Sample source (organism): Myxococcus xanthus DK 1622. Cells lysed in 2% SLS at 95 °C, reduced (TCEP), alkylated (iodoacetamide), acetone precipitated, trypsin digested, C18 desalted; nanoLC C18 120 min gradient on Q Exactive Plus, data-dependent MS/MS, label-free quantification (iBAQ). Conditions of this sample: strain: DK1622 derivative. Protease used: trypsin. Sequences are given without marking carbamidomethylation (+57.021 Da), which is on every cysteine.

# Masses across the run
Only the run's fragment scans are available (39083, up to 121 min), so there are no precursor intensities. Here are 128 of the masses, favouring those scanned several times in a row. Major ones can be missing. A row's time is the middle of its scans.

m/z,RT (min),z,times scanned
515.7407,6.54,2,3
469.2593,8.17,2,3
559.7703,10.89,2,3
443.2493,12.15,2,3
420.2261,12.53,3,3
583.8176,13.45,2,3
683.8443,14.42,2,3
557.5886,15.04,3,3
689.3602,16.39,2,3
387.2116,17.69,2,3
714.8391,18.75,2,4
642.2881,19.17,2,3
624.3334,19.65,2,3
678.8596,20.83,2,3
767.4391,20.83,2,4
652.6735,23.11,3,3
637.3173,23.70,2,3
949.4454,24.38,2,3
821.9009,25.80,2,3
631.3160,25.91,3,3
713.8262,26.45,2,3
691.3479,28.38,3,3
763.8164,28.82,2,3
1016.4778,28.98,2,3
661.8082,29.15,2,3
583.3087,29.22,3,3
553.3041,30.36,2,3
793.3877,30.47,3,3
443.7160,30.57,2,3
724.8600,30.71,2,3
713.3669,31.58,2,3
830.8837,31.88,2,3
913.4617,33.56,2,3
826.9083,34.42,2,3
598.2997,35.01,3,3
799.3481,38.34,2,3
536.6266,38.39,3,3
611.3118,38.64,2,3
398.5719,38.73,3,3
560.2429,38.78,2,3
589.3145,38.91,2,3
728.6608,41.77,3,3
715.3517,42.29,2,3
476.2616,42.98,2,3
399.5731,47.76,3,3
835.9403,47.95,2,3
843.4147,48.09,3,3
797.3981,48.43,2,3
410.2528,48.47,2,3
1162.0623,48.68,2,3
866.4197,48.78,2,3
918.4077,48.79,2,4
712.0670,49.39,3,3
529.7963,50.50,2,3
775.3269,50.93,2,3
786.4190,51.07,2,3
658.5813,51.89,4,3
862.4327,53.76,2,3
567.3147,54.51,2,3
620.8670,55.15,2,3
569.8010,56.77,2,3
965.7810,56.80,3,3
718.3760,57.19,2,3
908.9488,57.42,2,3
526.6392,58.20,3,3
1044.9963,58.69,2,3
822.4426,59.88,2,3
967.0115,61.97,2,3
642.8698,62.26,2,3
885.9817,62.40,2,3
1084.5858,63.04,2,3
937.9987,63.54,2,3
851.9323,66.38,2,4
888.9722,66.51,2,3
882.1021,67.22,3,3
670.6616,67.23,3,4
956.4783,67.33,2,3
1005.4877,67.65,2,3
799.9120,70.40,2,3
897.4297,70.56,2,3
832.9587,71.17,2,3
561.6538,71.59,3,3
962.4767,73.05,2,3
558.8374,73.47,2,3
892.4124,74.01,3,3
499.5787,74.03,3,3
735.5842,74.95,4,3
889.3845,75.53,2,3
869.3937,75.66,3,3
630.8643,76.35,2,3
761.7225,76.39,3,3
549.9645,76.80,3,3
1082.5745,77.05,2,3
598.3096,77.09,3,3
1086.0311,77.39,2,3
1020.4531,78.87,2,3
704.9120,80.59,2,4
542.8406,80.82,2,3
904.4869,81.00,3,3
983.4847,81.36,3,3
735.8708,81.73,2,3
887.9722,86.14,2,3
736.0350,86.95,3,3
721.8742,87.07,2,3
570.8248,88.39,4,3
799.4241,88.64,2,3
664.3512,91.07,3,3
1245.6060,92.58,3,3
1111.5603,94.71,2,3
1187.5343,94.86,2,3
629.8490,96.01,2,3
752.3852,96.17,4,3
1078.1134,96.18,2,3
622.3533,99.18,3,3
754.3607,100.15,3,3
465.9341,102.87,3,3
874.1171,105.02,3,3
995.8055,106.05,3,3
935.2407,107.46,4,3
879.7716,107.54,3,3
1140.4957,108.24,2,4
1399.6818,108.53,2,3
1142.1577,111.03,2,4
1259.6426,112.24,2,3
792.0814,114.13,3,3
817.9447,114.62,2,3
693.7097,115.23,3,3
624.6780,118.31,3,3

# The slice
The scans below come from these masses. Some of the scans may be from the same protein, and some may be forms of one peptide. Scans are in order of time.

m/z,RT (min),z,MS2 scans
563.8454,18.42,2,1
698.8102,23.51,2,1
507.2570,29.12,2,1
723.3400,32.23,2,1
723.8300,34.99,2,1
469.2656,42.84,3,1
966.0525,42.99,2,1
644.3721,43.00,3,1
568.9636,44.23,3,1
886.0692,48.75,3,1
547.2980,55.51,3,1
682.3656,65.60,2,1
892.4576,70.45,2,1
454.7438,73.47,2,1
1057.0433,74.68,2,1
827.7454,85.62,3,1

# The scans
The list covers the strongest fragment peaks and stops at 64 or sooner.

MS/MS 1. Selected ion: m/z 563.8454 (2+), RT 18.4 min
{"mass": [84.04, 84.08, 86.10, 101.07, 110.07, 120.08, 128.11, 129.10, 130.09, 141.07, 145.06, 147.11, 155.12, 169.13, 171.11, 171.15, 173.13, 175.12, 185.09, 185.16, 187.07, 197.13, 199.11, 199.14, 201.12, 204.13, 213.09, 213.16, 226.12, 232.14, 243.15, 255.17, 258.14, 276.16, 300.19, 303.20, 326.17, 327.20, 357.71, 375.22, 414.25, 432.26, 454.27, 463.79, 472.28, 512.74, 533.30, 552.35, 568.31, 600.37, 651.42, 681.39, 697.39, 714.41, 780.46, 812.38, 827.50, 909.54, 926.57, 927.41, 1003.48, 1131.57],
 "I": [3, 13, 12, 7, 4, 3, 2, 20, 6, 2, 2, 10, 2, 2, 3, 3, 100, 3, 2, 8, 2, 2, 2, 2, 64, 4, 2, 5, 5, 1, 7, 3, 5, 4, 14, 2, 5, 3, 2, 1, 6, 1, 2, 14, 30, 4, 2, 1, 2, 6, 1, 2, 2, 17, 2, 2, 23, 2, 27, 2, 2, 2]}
Top hit: TVVLNKPVEK (0.99)
Protein: Glycine--tRNA ligase alpha subunit (glyQ, Q1D7S0)
Labelled peaks: immonium E-H2O = 84.04; immonium K-NH3 = 84.08; immonium L/I = 86.10; y_1-H2O = 129.10; y_1-NH3 = 130.09; y_1 = 147.11; internal PV-CO = 169.13; internal VV-CO = 171.15; a_2 = 173.13; internal VL-CO = 185.16; internal PV = 197.13; internal VV = 199.14; b_2 = 201.12; internal VL = 213.16; internal NK = 243.15; y_2-H2O = 258.14; y_2 = 276.16; b_3 = 300.19; internal PVE = 326.17; internal VLN = 327.20; y_6(2+) = 357.71; y_3 = 375.22; y_7(2+) = 414.25; y_4-H2O = 454.27; y_8(2+) = 463.79; y_4 = 472.28; y_5 = 600.37; y_6-NH3 = 697.39; y_6 = 714.41; y_7 = 827.50; y_8-NH3 = 909.54; y_8 = 926.57

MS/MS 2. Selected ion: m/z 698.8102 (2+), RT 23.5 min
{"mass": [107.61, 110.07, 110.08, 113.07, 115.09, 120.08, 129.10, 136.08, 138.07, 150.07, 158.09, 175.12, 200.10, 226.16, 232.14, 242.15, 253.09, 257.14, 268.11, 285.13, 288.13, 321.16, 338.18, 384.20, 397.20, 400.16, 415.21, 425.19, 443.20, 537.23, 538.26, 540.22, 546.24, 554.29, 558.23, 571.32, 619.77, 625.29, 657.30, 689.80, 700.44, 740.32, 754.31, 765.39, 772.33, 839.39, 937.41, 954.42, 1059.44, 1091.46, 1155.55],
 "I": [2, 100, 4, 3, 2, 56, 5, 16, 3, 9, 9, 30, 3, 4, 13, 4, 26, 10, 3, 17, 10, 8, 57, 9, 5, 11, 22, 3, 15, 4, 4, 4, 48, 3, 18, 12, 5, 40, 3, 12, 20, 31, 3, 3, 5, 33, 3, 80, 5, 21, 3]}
Top hit: GTFHDVDSAEYR (0.99)
Protein: LnmK N-terminal domain-containing protein (MXAN_3947, Q1D5E6)
Labelled peaks: immonium H = 110.07; immonium F = 120.08; immonium Y = 136.08; y_1-NH3 = 158.09; y_1 = 175.12; internal HD = 253.09; internal FH-CO = 257.14; internal FH = 285.13; b_3-H2O = 288.13; y_2-NH3 = 321.16; y_2 = 338.18; internal FHD = 400.16; a_4 = 415.21; b_4-H2O = 425.19; b_4 = 443.20; y_9-H2O(2+) = 537.23; y_4 = 538.26; b_5-H2O = 540.22; y_9(2+) = 546.24; b_5 = 558.23; y_10(2+) = 619.77; y_5 = 625.29; b_6 = 657.30; prec-H2O(2+) = 689.80; y_6 = 740.32; b_7 = 772.33; y_7 = 839.39; y_8 = 954.42; b_10 = 1059.44

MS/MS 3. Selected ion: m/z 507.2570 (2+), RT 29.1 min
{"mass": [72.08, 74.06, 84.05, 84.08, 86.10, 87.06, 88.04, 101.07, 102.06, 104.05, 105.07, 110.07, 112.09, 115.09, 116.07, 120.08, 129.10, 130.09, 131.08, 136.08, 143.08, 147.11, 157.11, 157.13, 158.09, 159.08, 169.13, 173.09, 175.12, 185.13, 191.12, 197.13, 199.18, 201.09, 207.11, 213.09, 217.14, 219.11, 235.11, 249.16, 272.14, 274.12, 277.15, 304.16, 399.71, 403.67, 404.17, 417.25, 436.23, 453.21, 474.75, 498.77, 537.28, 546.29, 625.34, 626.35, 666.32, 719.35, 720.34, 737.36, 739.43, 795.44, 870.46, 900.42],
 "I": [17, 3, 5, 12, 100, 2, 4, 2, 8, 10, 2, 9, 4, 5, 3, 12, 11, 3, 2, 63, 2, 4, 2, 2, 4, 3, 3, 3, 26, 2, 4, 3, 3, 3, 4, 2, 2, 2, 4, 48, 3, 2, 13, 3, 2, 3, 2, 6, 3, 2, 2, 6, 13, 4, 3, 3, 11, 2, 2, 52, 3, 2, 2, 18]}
Top hit: IYAETFNR (0.99)
Protein: LnmK N-terminal domain-containing protein (MXAN_3947, Q1D5E6)
Labelled peaks: immonium T = 74.06; immonium E-H2O = 84.05; immonium L/I = 86.10; immonium N = 87.06; immonium E = 102.06; immonium R-NH3 = 112.09; immonium F = 120.08; immonium Y = 136.08; y_1-H2O = 157.11; y_1-NH3 = 158.09; internal AE-CO = 173.09; y_1 = 175.12; internal AE = 201.09; internal YA-CO = 207.11; internal YA = 235.11; a_2 = 249.16; y_2-NH3 = 272.14; b_2 = 277.15; y_3 = 436.23; y_4 = 537.28; y_5 = 666.32; y_6-H2O = 719.35; y_6-NH3 = 720.34; y_6 = 737.36; y_7 = 900.42

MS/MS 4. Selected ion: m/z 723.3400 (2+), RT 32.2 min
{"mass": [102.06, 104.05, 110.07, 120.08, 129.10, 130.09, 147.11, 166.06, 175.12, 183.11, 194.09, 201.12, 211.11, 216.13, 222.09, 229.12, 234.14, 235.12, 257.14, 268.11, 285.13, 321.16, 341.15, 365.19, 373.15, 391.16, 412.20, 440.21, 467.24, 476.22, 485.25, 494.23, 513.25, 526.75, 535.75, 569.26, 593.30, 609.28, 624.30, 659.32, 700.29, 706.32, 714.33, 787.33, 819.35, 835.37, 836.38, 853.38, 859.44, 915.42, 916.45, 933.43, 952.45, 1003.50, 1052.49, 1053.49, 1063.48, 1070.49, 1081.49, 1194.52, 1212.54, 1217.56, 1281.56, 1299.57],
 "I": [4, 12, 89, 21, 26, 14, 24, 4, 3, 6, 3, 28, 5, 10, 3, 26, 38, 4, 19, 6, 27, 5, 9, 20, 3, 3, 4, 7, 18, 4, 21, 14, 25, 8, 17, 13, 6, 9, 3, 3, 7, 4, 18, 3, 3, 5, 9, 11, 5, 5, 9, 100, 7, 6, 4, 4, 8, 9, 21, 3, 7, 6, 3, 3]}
Top hit: EVFHPNEVEMSK (0.99)
Protein: Glycine--tRNA ligase alpha subunit (glyQ, Q1D7S0)
Labelled peaks: a_1 = 102.06; immonium M = 104.05; immonium H = 110.07; immonium F = 120.08; y_1-H2O = 129.10; y_1-NH3 = 130.09; y_1 = 147.11; a_2 = 201.12; b_2-H2O = 211.11; y_2-H2O = 216.13; b_2 = 229.12; y_2 = 234.14; internal HP = 235.12; internal FH-CO = 257.14; internal FH = 285.13; internal PNE = 341.15; y_3 = 365.19; internal PNEV = 440.21; y_4-H2O = 476.22; a_4 = 485.25; y_4 = 494.23; b_4 = 513.25; y_9-H2O(2+) = 526.75; y_9(2+) = 535.75; internal PNEVE = 569.26; y_5 = 593.30; y_10(2+) = 609.28; internal PNEVEM = 700.29; prec-H2O(2+) = 714.33; b_7-H2O = 835.37; y_7 = 836.38; b_7 = 853.38; y_8-H2O = 915.42; y_8 = 933.43; b_8 = 952.45; y_9-H2O = 1052.49; y_9-H2O M+1 = 1053.49; b_9-H2O = 1063.48; y_9 = 1070.49; b_9 = 1081.49; b_10-H2O = 1194.52; b_10 = 1212.54; y_10 = 1217.56; b_11-H2O = 1281.56; b_11 = 1299.57

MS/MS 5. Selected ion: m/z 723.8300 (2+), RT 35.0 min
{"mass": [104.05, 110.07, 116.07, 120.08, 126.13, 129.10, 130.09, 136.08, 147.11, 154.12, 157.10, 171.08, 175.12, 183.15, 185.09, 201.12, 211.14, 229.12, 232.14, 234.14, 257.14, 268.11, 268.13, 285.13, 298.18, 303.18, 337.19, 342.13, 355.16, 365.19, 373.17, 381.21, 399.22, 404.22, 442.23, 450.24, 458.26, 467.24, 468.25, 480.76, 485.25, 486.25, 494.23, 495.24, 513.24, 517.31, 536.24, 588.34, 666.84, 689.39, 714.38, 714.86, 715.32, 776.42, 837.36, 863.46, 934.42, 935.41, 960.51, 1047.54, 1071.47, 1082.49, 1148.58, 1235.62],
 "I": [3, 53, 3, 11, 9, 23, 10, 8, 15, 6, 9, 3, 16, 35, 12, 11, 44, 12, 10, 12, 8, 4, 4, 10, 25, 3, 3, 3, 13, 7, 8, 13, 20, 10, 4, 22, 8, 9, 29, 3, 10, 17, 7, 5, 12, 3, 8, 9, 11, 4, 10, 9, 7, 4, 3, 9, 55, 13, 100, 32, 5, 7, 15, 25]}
Relative to scan 4, this peptide measures about 0.98 Da heavier. Recurring here: that scan's b_2, b_4, y_1, y_2, y_3 and y_4. Shifted by that mass, divided by the ion's charge: that scan's b_9 to 1082.49, y_7 to 837.36, y_8 to 934.42, y_9 to 1071.47, y_9(2+) to 536.24.
Top hit: EVFHPN[Deamidated]EVEMSK (0.95)
Protein: Glycine--tRNA ligase alpha subunit (glyQ, Q1D7S0)
Labelled peaks: immonium M = 104.05; immonium H = 110.07; immonium F = 120.08; y_1-H2O = 129.10; y_1-NH3 = 130.09; y_1 = 147.11; a_2 = 201.12; b_2 = 229.12; y_2 = 234.14; internal PN[Deamidated]E = 342.13; y_3 = 365.19; a_4 = 485.25; y_4 = 494.23; b_4-H2O = 495.24; b_4 = 513.24; y_9(2+) = 536.24; prec-NH3(2+) = 715.32; y_7 = 837.36; y_8 = 934.42; y_9 = 1071.47; b_9 = 1082.49

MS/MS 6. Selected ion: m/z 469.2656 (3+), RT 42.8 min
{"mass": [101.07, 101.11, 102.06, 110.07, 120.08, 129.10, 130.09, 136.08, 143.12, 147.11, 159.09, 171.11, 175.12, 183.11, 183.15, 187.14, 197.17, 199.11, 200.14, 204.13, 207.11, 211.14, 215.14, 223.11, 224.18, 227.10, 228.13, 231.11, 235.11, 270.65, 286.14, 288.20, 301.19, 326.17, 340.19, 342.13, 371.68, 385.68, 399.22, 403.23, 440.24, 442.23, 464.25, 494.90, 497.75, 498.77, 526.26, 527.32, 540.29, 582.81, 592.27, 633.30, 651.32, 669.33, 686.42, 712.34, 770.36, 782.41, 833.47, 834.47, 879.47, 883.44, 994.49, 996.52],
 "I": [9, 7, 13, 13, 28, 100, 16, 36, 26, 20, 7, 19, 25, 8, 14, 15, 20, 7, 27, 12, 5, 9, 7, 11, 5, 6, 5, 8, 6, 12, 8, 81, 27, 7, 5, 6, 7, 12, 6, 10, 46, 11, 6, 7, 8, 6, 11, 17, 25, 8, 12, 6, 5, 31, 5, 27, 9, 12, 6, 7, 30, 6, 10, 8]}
Top hit: KIGIDPLEHDIR (0.99)
Protein: Glycine--tRNA ligase alpha subunit (glyQ, Q1D7S0)
Labelled peaks: a_1 = 101.11; immonium E = 102.06; immonium H = 110.07; y_1 = 175.12; b_2-H2O = 224.18; y_4(2+) = 270.65; internal GID = 286.14; y_2 = 288.20; y_5-H2O(2+) = 326.17; internal PLE = 340.19; internal IGID = 399.22; y_3 = 403.23; y_7(2+) = 440.24; y_8(2+) = 497.75; b_5 = 527.32; y_4 = 540.29; y_10(2+) = 582.81; internal PLEHD = 592.27; y_5-H2O = 651.32; y_5 = 669.33; y_6 = 782.41; y_7 = 879.47; y_8 = 994.49
Apparently also in the isolation window: TYRPDHLIPEDAYPGK (4+, m/z 468.74): y_1 = 147.11; y_2 = 204.13; y_3 = 301.19; y_4 = 464.25; b_5 = 633.30; b_6 = 770.36; b_7 = 883.44; b_8 = 996.52

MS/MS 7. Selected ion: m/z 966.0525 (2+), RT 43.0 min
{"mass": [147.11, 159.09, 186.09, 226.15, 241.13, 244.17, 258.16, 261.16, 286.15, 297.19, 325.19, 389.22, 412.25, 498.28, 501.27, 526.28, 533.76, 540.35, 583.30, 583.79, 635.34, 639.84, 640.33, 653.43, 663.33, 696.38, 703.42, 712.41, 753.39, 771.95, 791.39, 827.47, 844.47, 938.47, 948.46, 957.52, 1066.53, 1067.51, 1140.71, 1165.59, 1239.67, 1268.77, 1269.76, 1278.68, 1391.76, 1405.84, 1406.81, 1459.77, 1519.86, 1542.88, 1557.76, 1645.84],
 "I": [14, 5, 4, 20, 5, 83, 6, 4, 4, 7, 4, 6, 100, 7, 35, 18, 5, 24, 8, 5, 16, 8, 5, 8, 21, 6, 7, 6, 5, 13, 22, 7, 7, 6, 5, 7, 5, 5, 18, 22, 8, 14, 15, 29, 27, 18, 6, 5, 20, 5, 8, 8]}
Top hit: LFQHHQFQVILKPAPK (0.99)
Protein: Glycine--tRNA ligase alpha subunit (glyQ, Q1D7S0)
Labelled peaks: y_1 = 147.11; y_2-H2O = 226.15; y_2 = 244.17; b_2 = 261.16; y_3-H2O = 297.19; b_3 = 389.22; y_4 = 412.25; a_4 = 498.28; b_4 = 526.28; b_8(2+) = 533.76; y_5 = 540.35; b_9(2+) = 583.30; a_5 = 635.34; b_10(2+) = 639.84; y_6 = 653.43; b_5 = 663.33; b_11(2+) = 696.38; y_12(2+) = 703.42; y_13(2+) = 771.95; b_6 = 791.39; y_14-NH3(2+) = 827.47; b_14(2+) = 844.47; b_7 = 938.47; b_8 = 1066.53; y_10 = 1140.71; b_9 = 1165.59; y_11 = 1268.77; b_10 = 1278.68; b_11 = 1391.76; y_12 = 1405.84; b_12 = 1519.86; y_13 = 1542.88

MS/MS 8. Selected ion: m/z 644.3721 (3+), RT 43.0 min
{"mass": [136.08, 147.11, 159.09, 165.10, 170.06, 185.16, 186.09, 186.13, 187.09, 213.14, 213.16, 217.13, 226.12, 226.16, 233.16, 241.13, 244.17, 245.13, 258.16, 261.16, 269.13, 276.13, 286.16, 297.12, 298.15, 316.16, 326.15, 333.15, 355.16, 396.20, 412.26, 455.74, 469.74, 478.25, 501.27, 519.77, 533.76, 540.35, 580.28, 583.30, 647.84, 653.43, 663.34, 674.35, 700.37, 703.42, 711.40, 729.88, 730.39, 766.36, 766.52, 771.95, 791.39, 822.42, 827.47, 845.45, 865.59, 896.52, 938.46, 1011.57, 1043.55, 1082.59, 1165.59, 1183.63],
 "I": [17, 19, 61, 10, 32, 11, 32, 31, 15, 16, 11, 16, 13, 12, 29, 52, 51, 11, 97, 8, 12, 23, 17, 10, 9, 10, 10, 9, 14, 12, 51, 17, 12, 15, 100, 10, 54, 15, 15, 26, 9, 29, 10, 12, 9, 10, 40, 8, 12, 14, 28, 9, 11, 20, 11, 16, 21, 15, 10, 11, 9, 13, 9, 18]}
The same neutral mass as scan 7, in a different charge state and at about the same time. Recurring here: scan 7's b_9(2+), y_1, y_2, y_4, y_5, y_6, y_12(2+) and y_13(2+).
Top hit: LFQHHQFQVILKPAPK (0.99)
Protein: Glycine--tRNA ligase alpha subunit (glyQ, Q1D7S0)
Labelled peaks: y_1 = 147.11; y_2-H2O = 226.16; a_2 = 233.16; y_2 = 244.17; b_2 = 261.16; b_6(2+) = 396.20; y_4 = 412.26; b_7(2+) = 469.74; b_8(2+) = 533.76; y_5 = 540.35; b_9(2+) = 583.30; y_6 = 653.43; b_5 = 663.34; y_12(2+) = 703.42; y_7 = 766.52; y_13(2+) = 771.95; b_6 = 791.39; y_14-NH3(2+) = 827.47; y_8 = 865.59; b_7 = 938.46; b_9 = 1165.59
Apparently also in the isolation window: WVGQFQTADGKPIPQEK (3+, m/z 643.67): b_2 = 286.16; y_4 = 501.27; y_6 = 711.40; y_8 = 896.52; y_10 = 1082.59; y_11 = 1183.63

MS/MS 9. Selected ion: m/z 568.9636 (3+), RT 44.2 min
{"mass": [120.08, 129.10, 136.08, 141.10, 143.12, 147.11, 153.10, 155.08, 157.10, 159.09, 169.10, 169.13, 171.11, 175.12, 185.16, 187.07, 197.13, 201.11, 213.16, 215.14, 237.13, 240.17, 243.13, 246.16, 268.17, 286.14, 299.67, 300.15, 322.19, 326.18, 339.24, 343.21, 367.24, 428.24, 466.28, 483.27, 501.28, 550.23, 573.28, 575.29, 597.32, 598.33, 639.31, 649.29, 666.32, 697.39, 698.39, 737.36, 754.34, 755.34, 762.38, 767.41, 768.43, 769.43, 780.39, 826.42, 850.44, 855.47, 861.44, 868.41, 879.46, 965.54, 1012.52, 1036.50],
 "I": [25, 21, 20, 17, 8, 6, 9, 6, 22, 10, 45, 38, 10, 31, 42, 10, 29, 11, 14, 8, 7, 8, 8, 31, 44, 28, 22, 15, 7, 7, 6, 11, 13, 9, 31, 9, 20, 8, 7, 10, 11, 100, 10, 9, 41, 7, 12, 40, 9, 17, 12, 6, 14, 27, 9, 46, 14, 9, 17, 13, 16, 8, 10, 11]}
Top hit: VIEDVHSVPMPGTPAR (0.99)
Protein: Lipoprotein (MXAN_2624, Q1D930)
Labelled peaks: y_1 = 175.12; a_2 = 185.16; b_2 = 213.16; y_2 = 246.16; y_6(2+) = 299.67; y_3-NH3 = 326.18; y_3 = 343.21; y_5 = 501.28; y_6 = 598.33; b_7-H2O = 762.38; b_7 = 780.39; y_8 = 826.42; b_8-H2O = 861.44; b_8 = 879.46; y_10 = 1012.52

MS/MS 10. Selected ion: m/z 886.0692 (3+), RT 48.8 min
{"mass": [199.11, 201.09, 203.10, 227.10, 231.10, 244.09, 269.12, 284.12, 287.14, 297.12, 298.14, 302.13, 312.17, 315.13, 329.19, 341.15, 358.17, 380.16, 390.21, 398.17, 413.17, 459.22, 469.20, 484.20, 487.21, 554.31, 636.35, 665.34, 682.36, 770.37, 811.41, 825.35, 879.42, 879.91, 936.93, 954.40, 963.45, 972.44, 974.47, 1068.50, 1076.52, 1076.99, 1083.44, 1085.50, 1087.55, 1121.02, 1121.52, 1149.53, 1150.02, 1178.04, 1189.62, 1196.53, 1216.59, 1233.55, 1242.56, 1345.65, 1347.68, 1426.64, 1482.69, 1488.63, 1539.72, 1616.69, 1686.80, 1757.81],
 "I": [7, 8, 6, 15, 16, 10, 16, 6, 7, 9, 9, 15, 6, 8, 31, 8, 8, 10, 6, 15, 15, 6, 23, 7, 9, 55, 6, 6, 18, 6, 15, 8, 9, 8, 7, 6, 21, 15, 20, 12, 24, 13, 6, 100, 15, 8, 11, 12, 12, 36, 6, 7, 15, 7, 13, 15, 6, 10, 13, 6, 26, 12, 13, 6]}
Top hit: TAEGGAPEADAFGHEELYEQPQPGR (0.99)
Protein: LnmK N-terminal domain-containing protein (MXAN_3947, Q1D5E6)
Labelled peaks: internal PE-CO = 199.11; internal AE = 201.09; internal PE = 227.10; internal EGG = 244.09; b_3-H2O = 284.12; internal APE = 298.14; b_3 = 302.13; y_3-NH3 = 312.17; internal AEGG = 315.13; y_3 = 329.19; b_4-H2O = 341.15; b_5-H2O = 398.17; internal PEAD = 413.17; a_6 = 459.22; b_6-H2O = 469.20; internal PEADA = 484.20; b_6 = 487.21; y_5 = 554.31; y_6-NH3 = 665.34; y_6 = 682.36; y_13(2+) = 770.37; y_7 = 811.41; y_15(2+) = 879.42; y_16(2+) = 936.93; y_17-H2O(2+) = 963.45; y_17(2+) = 972.44; y_8 = 974.47; y_19-NH3(2+) = 1076.99; y_19(2+) = 1085.50; y_9 = 1087.55; y_20(2+) = 1121.02; y_20(2+) M+1 = 1121.52; y_21(2+) = 1149.53; y_22(2+) = 1178.04; y_10 = 1216.59; y_23-H2O(2+) = 1233.55; y_23(2+) = 1242.56; y_11 = 1345.65; y_12 = 1482.69; y_13 = 1539.72; y_14 = 1686.80; y_15 = 1757.81

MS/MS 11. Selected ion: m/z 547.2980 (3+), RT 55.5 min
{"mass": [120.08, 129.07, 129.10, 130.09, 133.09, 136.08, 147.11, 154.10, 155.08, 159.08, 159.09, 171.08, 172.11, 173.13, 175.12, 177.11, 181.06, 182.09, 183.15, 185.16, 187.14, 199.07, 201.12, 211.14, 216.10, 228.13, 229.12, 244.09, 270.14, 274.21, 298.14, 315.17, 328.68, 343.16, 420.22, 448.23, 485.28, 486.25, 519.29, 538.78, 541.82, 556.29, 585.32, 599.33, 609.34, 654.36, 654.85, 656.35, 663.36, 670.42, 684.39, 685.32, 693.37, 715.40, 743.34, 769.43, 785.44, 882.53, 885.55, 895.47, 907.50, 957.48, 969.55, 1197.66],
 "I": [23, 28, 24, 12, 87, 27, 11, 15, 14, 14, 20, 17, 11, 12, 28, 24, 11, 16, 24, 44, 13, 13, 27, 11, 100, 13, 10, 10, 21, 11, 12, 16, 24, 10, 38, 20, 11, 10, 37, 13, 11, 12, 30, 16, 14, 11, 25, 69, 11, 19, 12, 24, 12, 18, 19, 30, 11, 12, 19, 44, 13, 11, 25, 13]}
Top hit: TNVQDLSLIHVTSGR (0.99)
Protein: Transferase hexapeptide repeat family protein (MXAN_3783, Q1D5V8)
Labelled peaks: y_1 = 175.12; b_2-NH3 = 199.07; b_2 = 216.10; b_3-NH3 = 298.14; b_3 = 315.17; y_6(2+) = 328.68; internal VQD = 343.16; y_4 = 420.22; y_9(2+) = 485.28; y_5 = 519.29; y_10(2+) = 541.82; y_11(2+) = 599.33; y_12-H2O(2+) = 654.36; y_12-NH3(2+) = 654.85; y_6 = 656.35; y_12(2+) = 663.36; y_7 = 769.43; y_8 = 882.53; y_9 = 969.55; y_11 = 1197.66

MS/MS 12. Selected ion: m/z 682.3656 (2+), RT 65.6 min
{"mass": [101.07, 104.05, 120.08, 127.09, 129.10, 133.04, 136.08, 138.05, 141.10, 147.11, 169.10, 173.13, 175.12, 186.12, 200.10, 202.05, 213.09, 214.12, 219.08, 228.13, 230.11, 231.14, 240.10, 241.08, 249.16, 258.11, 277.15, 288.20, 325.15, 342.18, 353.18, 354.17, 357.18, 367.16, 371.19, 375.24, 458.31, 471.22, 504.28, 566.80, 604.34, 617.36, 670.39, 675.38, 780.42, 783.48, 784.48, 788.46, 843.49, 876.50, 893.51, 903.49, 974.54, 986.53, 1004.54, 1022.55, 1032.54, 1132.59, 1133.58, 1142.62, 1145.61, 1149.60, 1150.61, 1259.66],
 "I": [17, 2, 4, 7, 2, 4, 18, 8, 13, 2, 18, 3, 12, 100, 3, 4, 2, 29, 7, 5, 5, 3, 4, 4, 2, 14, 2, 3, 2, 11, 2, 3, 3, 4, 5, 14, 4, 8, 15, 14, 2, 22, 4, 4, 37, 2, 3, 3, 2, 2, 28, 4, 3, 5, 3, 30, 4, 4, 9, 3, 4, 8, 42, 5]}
Top hit: NVQELYLESLR (0.99)
Protein: Glycine--tRNA ligase alpha subunit (glyQ, Q1D7S0)
Labelled peaks: immonium Q = 101.07; immonium Y = 136.08; y_1 = 175.12; a_2 = 186.12; b_2 = 214.12; internal VQ = 228.13; internal QE-CO = 230.11; internal QE-H2O = 240.10; internal LY-CO = 249.16; internal QE = 258.11; internal LY = 277.15; y_2 = 288.20; b_3-NH3 = 325.15; b_3 = 342.18; internal QEL-H2O = 353.18; internal VQE = 357.18; internal QEL = 371.19; y_3 = 375.24; b_4 = 471.22; y_4 = 504.28; y_9-H2O(2+) = 566.80; y_5 = 617.36; y_6 = 780.42; y_7 = 893.51; y_8-H2O = 1004.54; y_8 = 1022.55; y_9-H2O = 1132.59; y_9-NH3 = 1133.58; y_9 = 1150.61
Apparently also in the isolation window: AM[Oxidation]LEDIATLTGGR (2+, m/z 682.35): b_2 = 219.08; y_6 = 604.34; y_7 = 675.38; y_8 = 788.46; y_9 = 903.49; y_10 = 1032.54; y_11 = 1145.61

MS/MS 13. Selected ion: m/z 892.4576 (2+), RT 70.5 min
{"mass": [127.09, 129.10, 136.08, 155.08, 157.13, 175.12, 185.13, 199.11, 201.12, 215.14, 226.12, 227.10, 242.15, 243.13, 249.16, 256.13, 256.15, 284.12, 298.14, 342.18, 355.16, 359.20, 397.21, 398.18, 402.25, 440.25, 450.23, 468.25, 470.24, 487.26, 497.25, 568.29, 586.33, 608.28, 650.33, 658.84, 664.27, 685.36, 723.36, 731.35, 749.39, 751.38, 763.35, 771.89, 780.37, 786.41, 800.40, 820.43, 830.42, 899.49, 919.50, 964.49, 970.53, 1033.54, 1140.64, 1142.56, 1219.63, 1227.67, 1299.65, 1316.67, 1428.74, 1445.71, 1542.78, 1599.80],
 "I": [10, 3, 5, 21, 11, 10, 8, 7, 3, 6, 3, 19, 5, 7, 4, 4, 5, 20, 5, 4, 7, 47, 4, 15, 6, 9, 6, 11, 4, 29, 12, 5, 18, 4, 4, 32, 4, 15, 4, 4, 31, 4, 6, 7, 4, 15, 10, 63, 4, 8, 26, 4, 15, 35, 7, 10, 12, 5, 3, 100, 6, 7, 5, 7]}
Top hit: ALGPEPWNVAYVQPSR (0.99)
Protein: Glycine--tRNA ligase alpha subunit (glyQ, Q1D7S0)
Labelled peaks: internal GP-CO = 127.09; immonium Y = 136.08; internal GP = 155.08; a_2 = 157.13; y_1 = 175.12; b_2 = 185.13; internal PE-CO = 199.11; internal QP = 226.12; internal PE = 227.10; b_3 = 242.15; internal GPE = 284.12; y_3-NH3 = 342.18; y_3 = 359.20; internal LGPE = 397.21; internal PWN = 398.18; a_5 = 440.25; b_5-H2O = 450.23; b_5 = 468.25; y_4-NH3 = 470.24; y_4 = 487.26; internal PWNV = 497.25; internal PWNVA = 568.29; y_5 = 586.33; y_11-NH3(2+) = 650.33; y_11(2+) = 658.84; y_12(2+) = 723.36; internal PWNVAY = 731.35; y_6 = 749.39; b_7 = 751.38; y_13(2+) = 771.89; y_14(2+) = 800.40; y_7 = 820.43; y_8 = 919.50; b_9 = 964.49; y_9 = 1033.54; y_10 = 1219.63; y_11-NH3 = 1299.65; y_11 = 1316.67; y_12 = 1445.71; y_13 = 1542.78; y_14 = 1599.80
Apparently also in the isolation window: ELLSNSGLAITPADNLR (2+, m/z 892.48): b_2 = 243.13; y_3 = 402.25; y_6 = 685.36; y_7 = 786.41; y_8 = 899.49; y_9 = 970.53; y_11 = 1140.64; y_12 = 1227.67; y_14 = 1428.74

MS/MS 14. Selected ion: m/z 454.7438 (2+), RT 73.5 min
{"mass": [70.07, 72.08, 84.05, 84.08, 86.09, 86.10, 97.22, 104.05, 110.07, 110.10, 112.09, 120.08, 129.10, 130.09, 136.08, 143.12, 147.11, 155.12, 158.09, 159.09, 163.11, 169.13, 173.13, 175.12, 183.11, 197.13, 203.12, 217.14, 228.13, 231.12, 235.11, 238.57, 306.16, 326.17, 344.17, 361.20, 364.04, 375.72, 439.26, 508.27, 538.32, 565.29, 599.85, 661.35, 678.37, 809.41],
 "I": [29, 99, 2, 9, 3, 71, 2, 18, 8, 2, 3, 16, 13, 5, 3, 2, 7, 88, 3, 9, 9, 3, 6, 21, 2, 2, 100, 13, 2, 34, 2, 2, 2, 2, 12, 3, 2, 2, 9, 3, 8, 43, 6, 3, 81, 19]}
Top hit: VMLGFWR (0.99)
Protein: Lipoprotein (MXAN_2624, Q1D930)
Labelled peaks: immonium V = 72.08; immonium L/I = 86.10; immonium M = 104.05; immonium R-NH3 = 112.09; immonium F = 120.08; y_1-NH3 = 158.09; immonium W = 159.09; y_1 = 175.12; a_2 = 203.12; b_2 = 231.12; y_2-NH3 = 344.17; y_2 = 361.20; y_3 = 508.27; y_4 = 565.29; y_5-NH3 = 661.35; y_5 = 678.37; y_6 = 809.41

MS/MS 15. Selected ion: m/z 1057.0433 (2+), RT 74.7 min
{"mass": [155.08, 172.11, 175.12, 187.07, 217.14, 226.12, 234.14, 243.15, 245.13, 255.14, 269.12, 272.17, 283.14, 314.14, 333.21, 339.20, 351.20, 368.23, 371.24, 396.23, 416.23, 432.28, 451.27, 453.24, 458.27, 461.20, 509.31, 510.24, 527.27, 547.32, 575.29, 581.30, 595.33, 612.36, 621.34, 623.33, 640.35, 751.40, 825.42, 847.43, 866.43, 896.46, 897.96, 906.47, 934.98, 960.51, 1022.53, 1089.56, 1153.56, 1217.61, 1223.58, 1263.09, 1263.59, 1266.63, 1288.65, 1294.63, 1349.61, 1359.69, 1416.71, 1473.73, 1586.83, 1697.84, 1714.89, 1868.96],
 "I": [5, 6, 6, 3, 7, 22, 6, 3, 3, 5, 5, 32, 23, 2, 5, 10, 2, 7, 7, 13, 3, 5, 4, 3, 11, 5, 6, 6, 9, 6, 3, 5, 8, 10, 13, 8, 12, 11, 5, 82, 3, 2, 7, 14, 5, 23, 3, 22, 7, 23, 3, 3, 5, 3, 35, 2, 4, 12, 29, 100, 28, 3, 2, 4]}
Top hit: MLGPQLGGAAQELPEYSVPR (0.99)
Protein: Lipoprotein (MXAN_2624, Q1D930)
Labelled peaks: internal GP = 155.08; y_1 = 175.12; a_2 = 217.14; internal PQ = 226.12; b_2 = 245.13; y_2-NH3 = 255.14; y_2 = 272.17; internal GPQ = 283.14; internal PQL = 339.20; y_3 = 371.24; internal LGPQ = 396.23; internal PQLGG = 453.24; y_4 = 458.27; b_5-NH3 = 510.24; b_5 = 527.27; y_5 = 621.34; b_6-NH3 = 623.33; b_6 = 640.35; b_9 = 825.42; y_7 = 847.43; b_10 = 896.46; y_17-NH3(2+) = 897.96; y_17(2+) = 906.47; y_18(2+) = 934.98; y_8 = 960.51; y_9 = 1089.56; b_12 = 1153.56; y_10 = 1217.61; y_11 = 1288.65; y_12 = 1359.69; y_13 = 1416.71; y_14 = 1473.73; y_15 = 1586.83; y_16-NH3 = 1697.84; y_18 = 1868.96

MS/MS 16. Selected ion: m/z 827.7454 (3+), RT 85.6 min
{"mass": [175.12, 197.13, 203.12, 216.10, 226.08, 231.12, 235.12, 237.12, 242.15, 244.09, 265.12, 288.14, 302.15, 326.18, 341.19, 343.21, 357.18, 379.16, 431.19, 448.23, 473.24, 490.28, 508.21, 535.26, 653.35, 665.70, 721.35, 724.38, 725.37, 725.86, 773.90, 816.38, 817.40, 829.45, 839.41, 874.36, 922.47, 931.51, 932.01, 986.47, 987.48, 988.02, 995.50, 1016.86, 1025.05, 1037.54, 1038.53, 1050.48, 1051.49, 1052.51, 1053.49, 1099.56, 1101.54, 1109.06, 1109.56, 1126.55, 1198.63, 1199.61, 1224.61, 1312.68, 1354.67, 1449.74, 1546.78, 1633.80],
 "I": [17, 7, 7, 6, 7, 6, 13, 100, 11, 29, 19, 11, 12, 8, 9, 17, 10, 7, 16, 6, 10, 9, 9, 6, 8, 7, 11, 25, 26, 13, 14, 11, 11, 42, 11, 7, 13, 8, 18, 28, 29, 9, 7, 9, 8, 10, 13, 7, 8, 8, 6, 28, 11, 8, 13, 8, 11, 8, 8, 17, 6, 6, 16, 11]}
Top hit: TYNELQVSPHNVIFDAYFPAR (0.99)
Protein: Lipoprotein (MXAN_2624, Q1D930)
Labelled peaks: y_1 = 175.12; internal NE-CO = 216.10; internal NE-H2O = 226.08; internal PH = 235.12; a_2 = 237.12; internal LQ = 242.15; internal NE = 244.09; b_2 = 265.12; y_3-NH3 = 326.18; y_3 = 343.21; internal NEL = 357.18; b_3 = 379.16; internal PHNV = 448.23; y_4 = 490.28; b_4 = 508.21; y_5 = 653.35; y_6 = 724.38; y_12(2+) = 725.37; y_13(2+) = 773.90; y_14(2+) = 817.40; y_7 = 839.41; y_16-NH3(2+) = 922.47; y_8 = 986.47; b_17-H2O(2+) = 987.48; y_9 = 1099.56; y_19(2+) = 1109.06; y_19(2+) M+1 = 1109.56; y_10 = 1198.63; y_11 = 1312.68; y_12 = 1449.74; y_13 = 1546.78; y_14 = 1633.80

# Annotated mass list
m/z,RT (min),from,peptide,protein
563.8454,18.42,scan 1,TVVLNKPVEK,glyQ
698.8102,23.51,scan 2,GTFHDVDSAEYR,LnmK N-terminal domain-containing protein (Q1D5E6)
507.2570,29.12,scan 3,IYAETFNR,LnmK N-terminal domain-containing protein (Q1D5E6)
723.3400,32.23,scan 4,EVFHPNEVEMSK,glyQ
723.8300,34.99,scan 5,EVFHPN[Deamidated]EVEMSK,glyQ
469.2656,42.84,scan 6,KIGIDPLEHDIR,glyQ
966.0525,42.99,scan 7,LFQHHQFQVILKPAPK,glyQ
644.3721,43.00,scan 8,LFQHHQFQVILKPAPK,glyQ
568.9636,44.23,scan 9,VIEDVHSVPMPGTPAR,Lipoprotein (Q1D930)
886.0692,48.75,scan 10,TAEGGAPEADAFGHEELYEQPQPGR,LnmK N-terminal domain-containing protein (Q1D5E6)
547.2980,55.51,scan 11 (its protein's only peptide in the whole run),TNVQDLSLIHVTSGR,Transferase hexapeptide repeat family protein (Q1D5V8) (rests on one peptide)
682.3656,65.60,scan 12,NVQELYLESLR,glyQ
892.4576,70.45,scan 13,ALGPEPWNVAYVQPSR,glyQ
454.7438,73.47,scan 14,VMLGFWR,Lipoprotein (Q1D930)
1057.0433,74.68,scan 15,MLGPQLGGAAQELPEYSVPR,Lipoprotein (Q1D930)
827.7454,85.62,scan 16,TYNELQVSPHNVIFDAYFPAR,Lipoprotein (Q1D930)

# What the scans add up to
- Scans 1, 4, 5, 6, 7, 8, 12 and 13: 6 peptides of Glycine--tRNA ligase alpha subunit (glyQ, Q1D7S0). These scans cover residues 42-57, 71-109, 187-198 and 311-320 of its 330 residues.
- Scans 2, 3 and 10: 3 peptides of LnmK N-terminal domain-containing protein (MXAN_3947, Q1D5E6). These scans cover residues 114-146 and 192-203 of its 325 residues.
- Scans 9, 14, 15 and 16: 4 peptides of Lipoprotein (MXAN_2624, Q1D930). These scans cover residues 135-157, 176-195 and 283-303 of its 400 residues.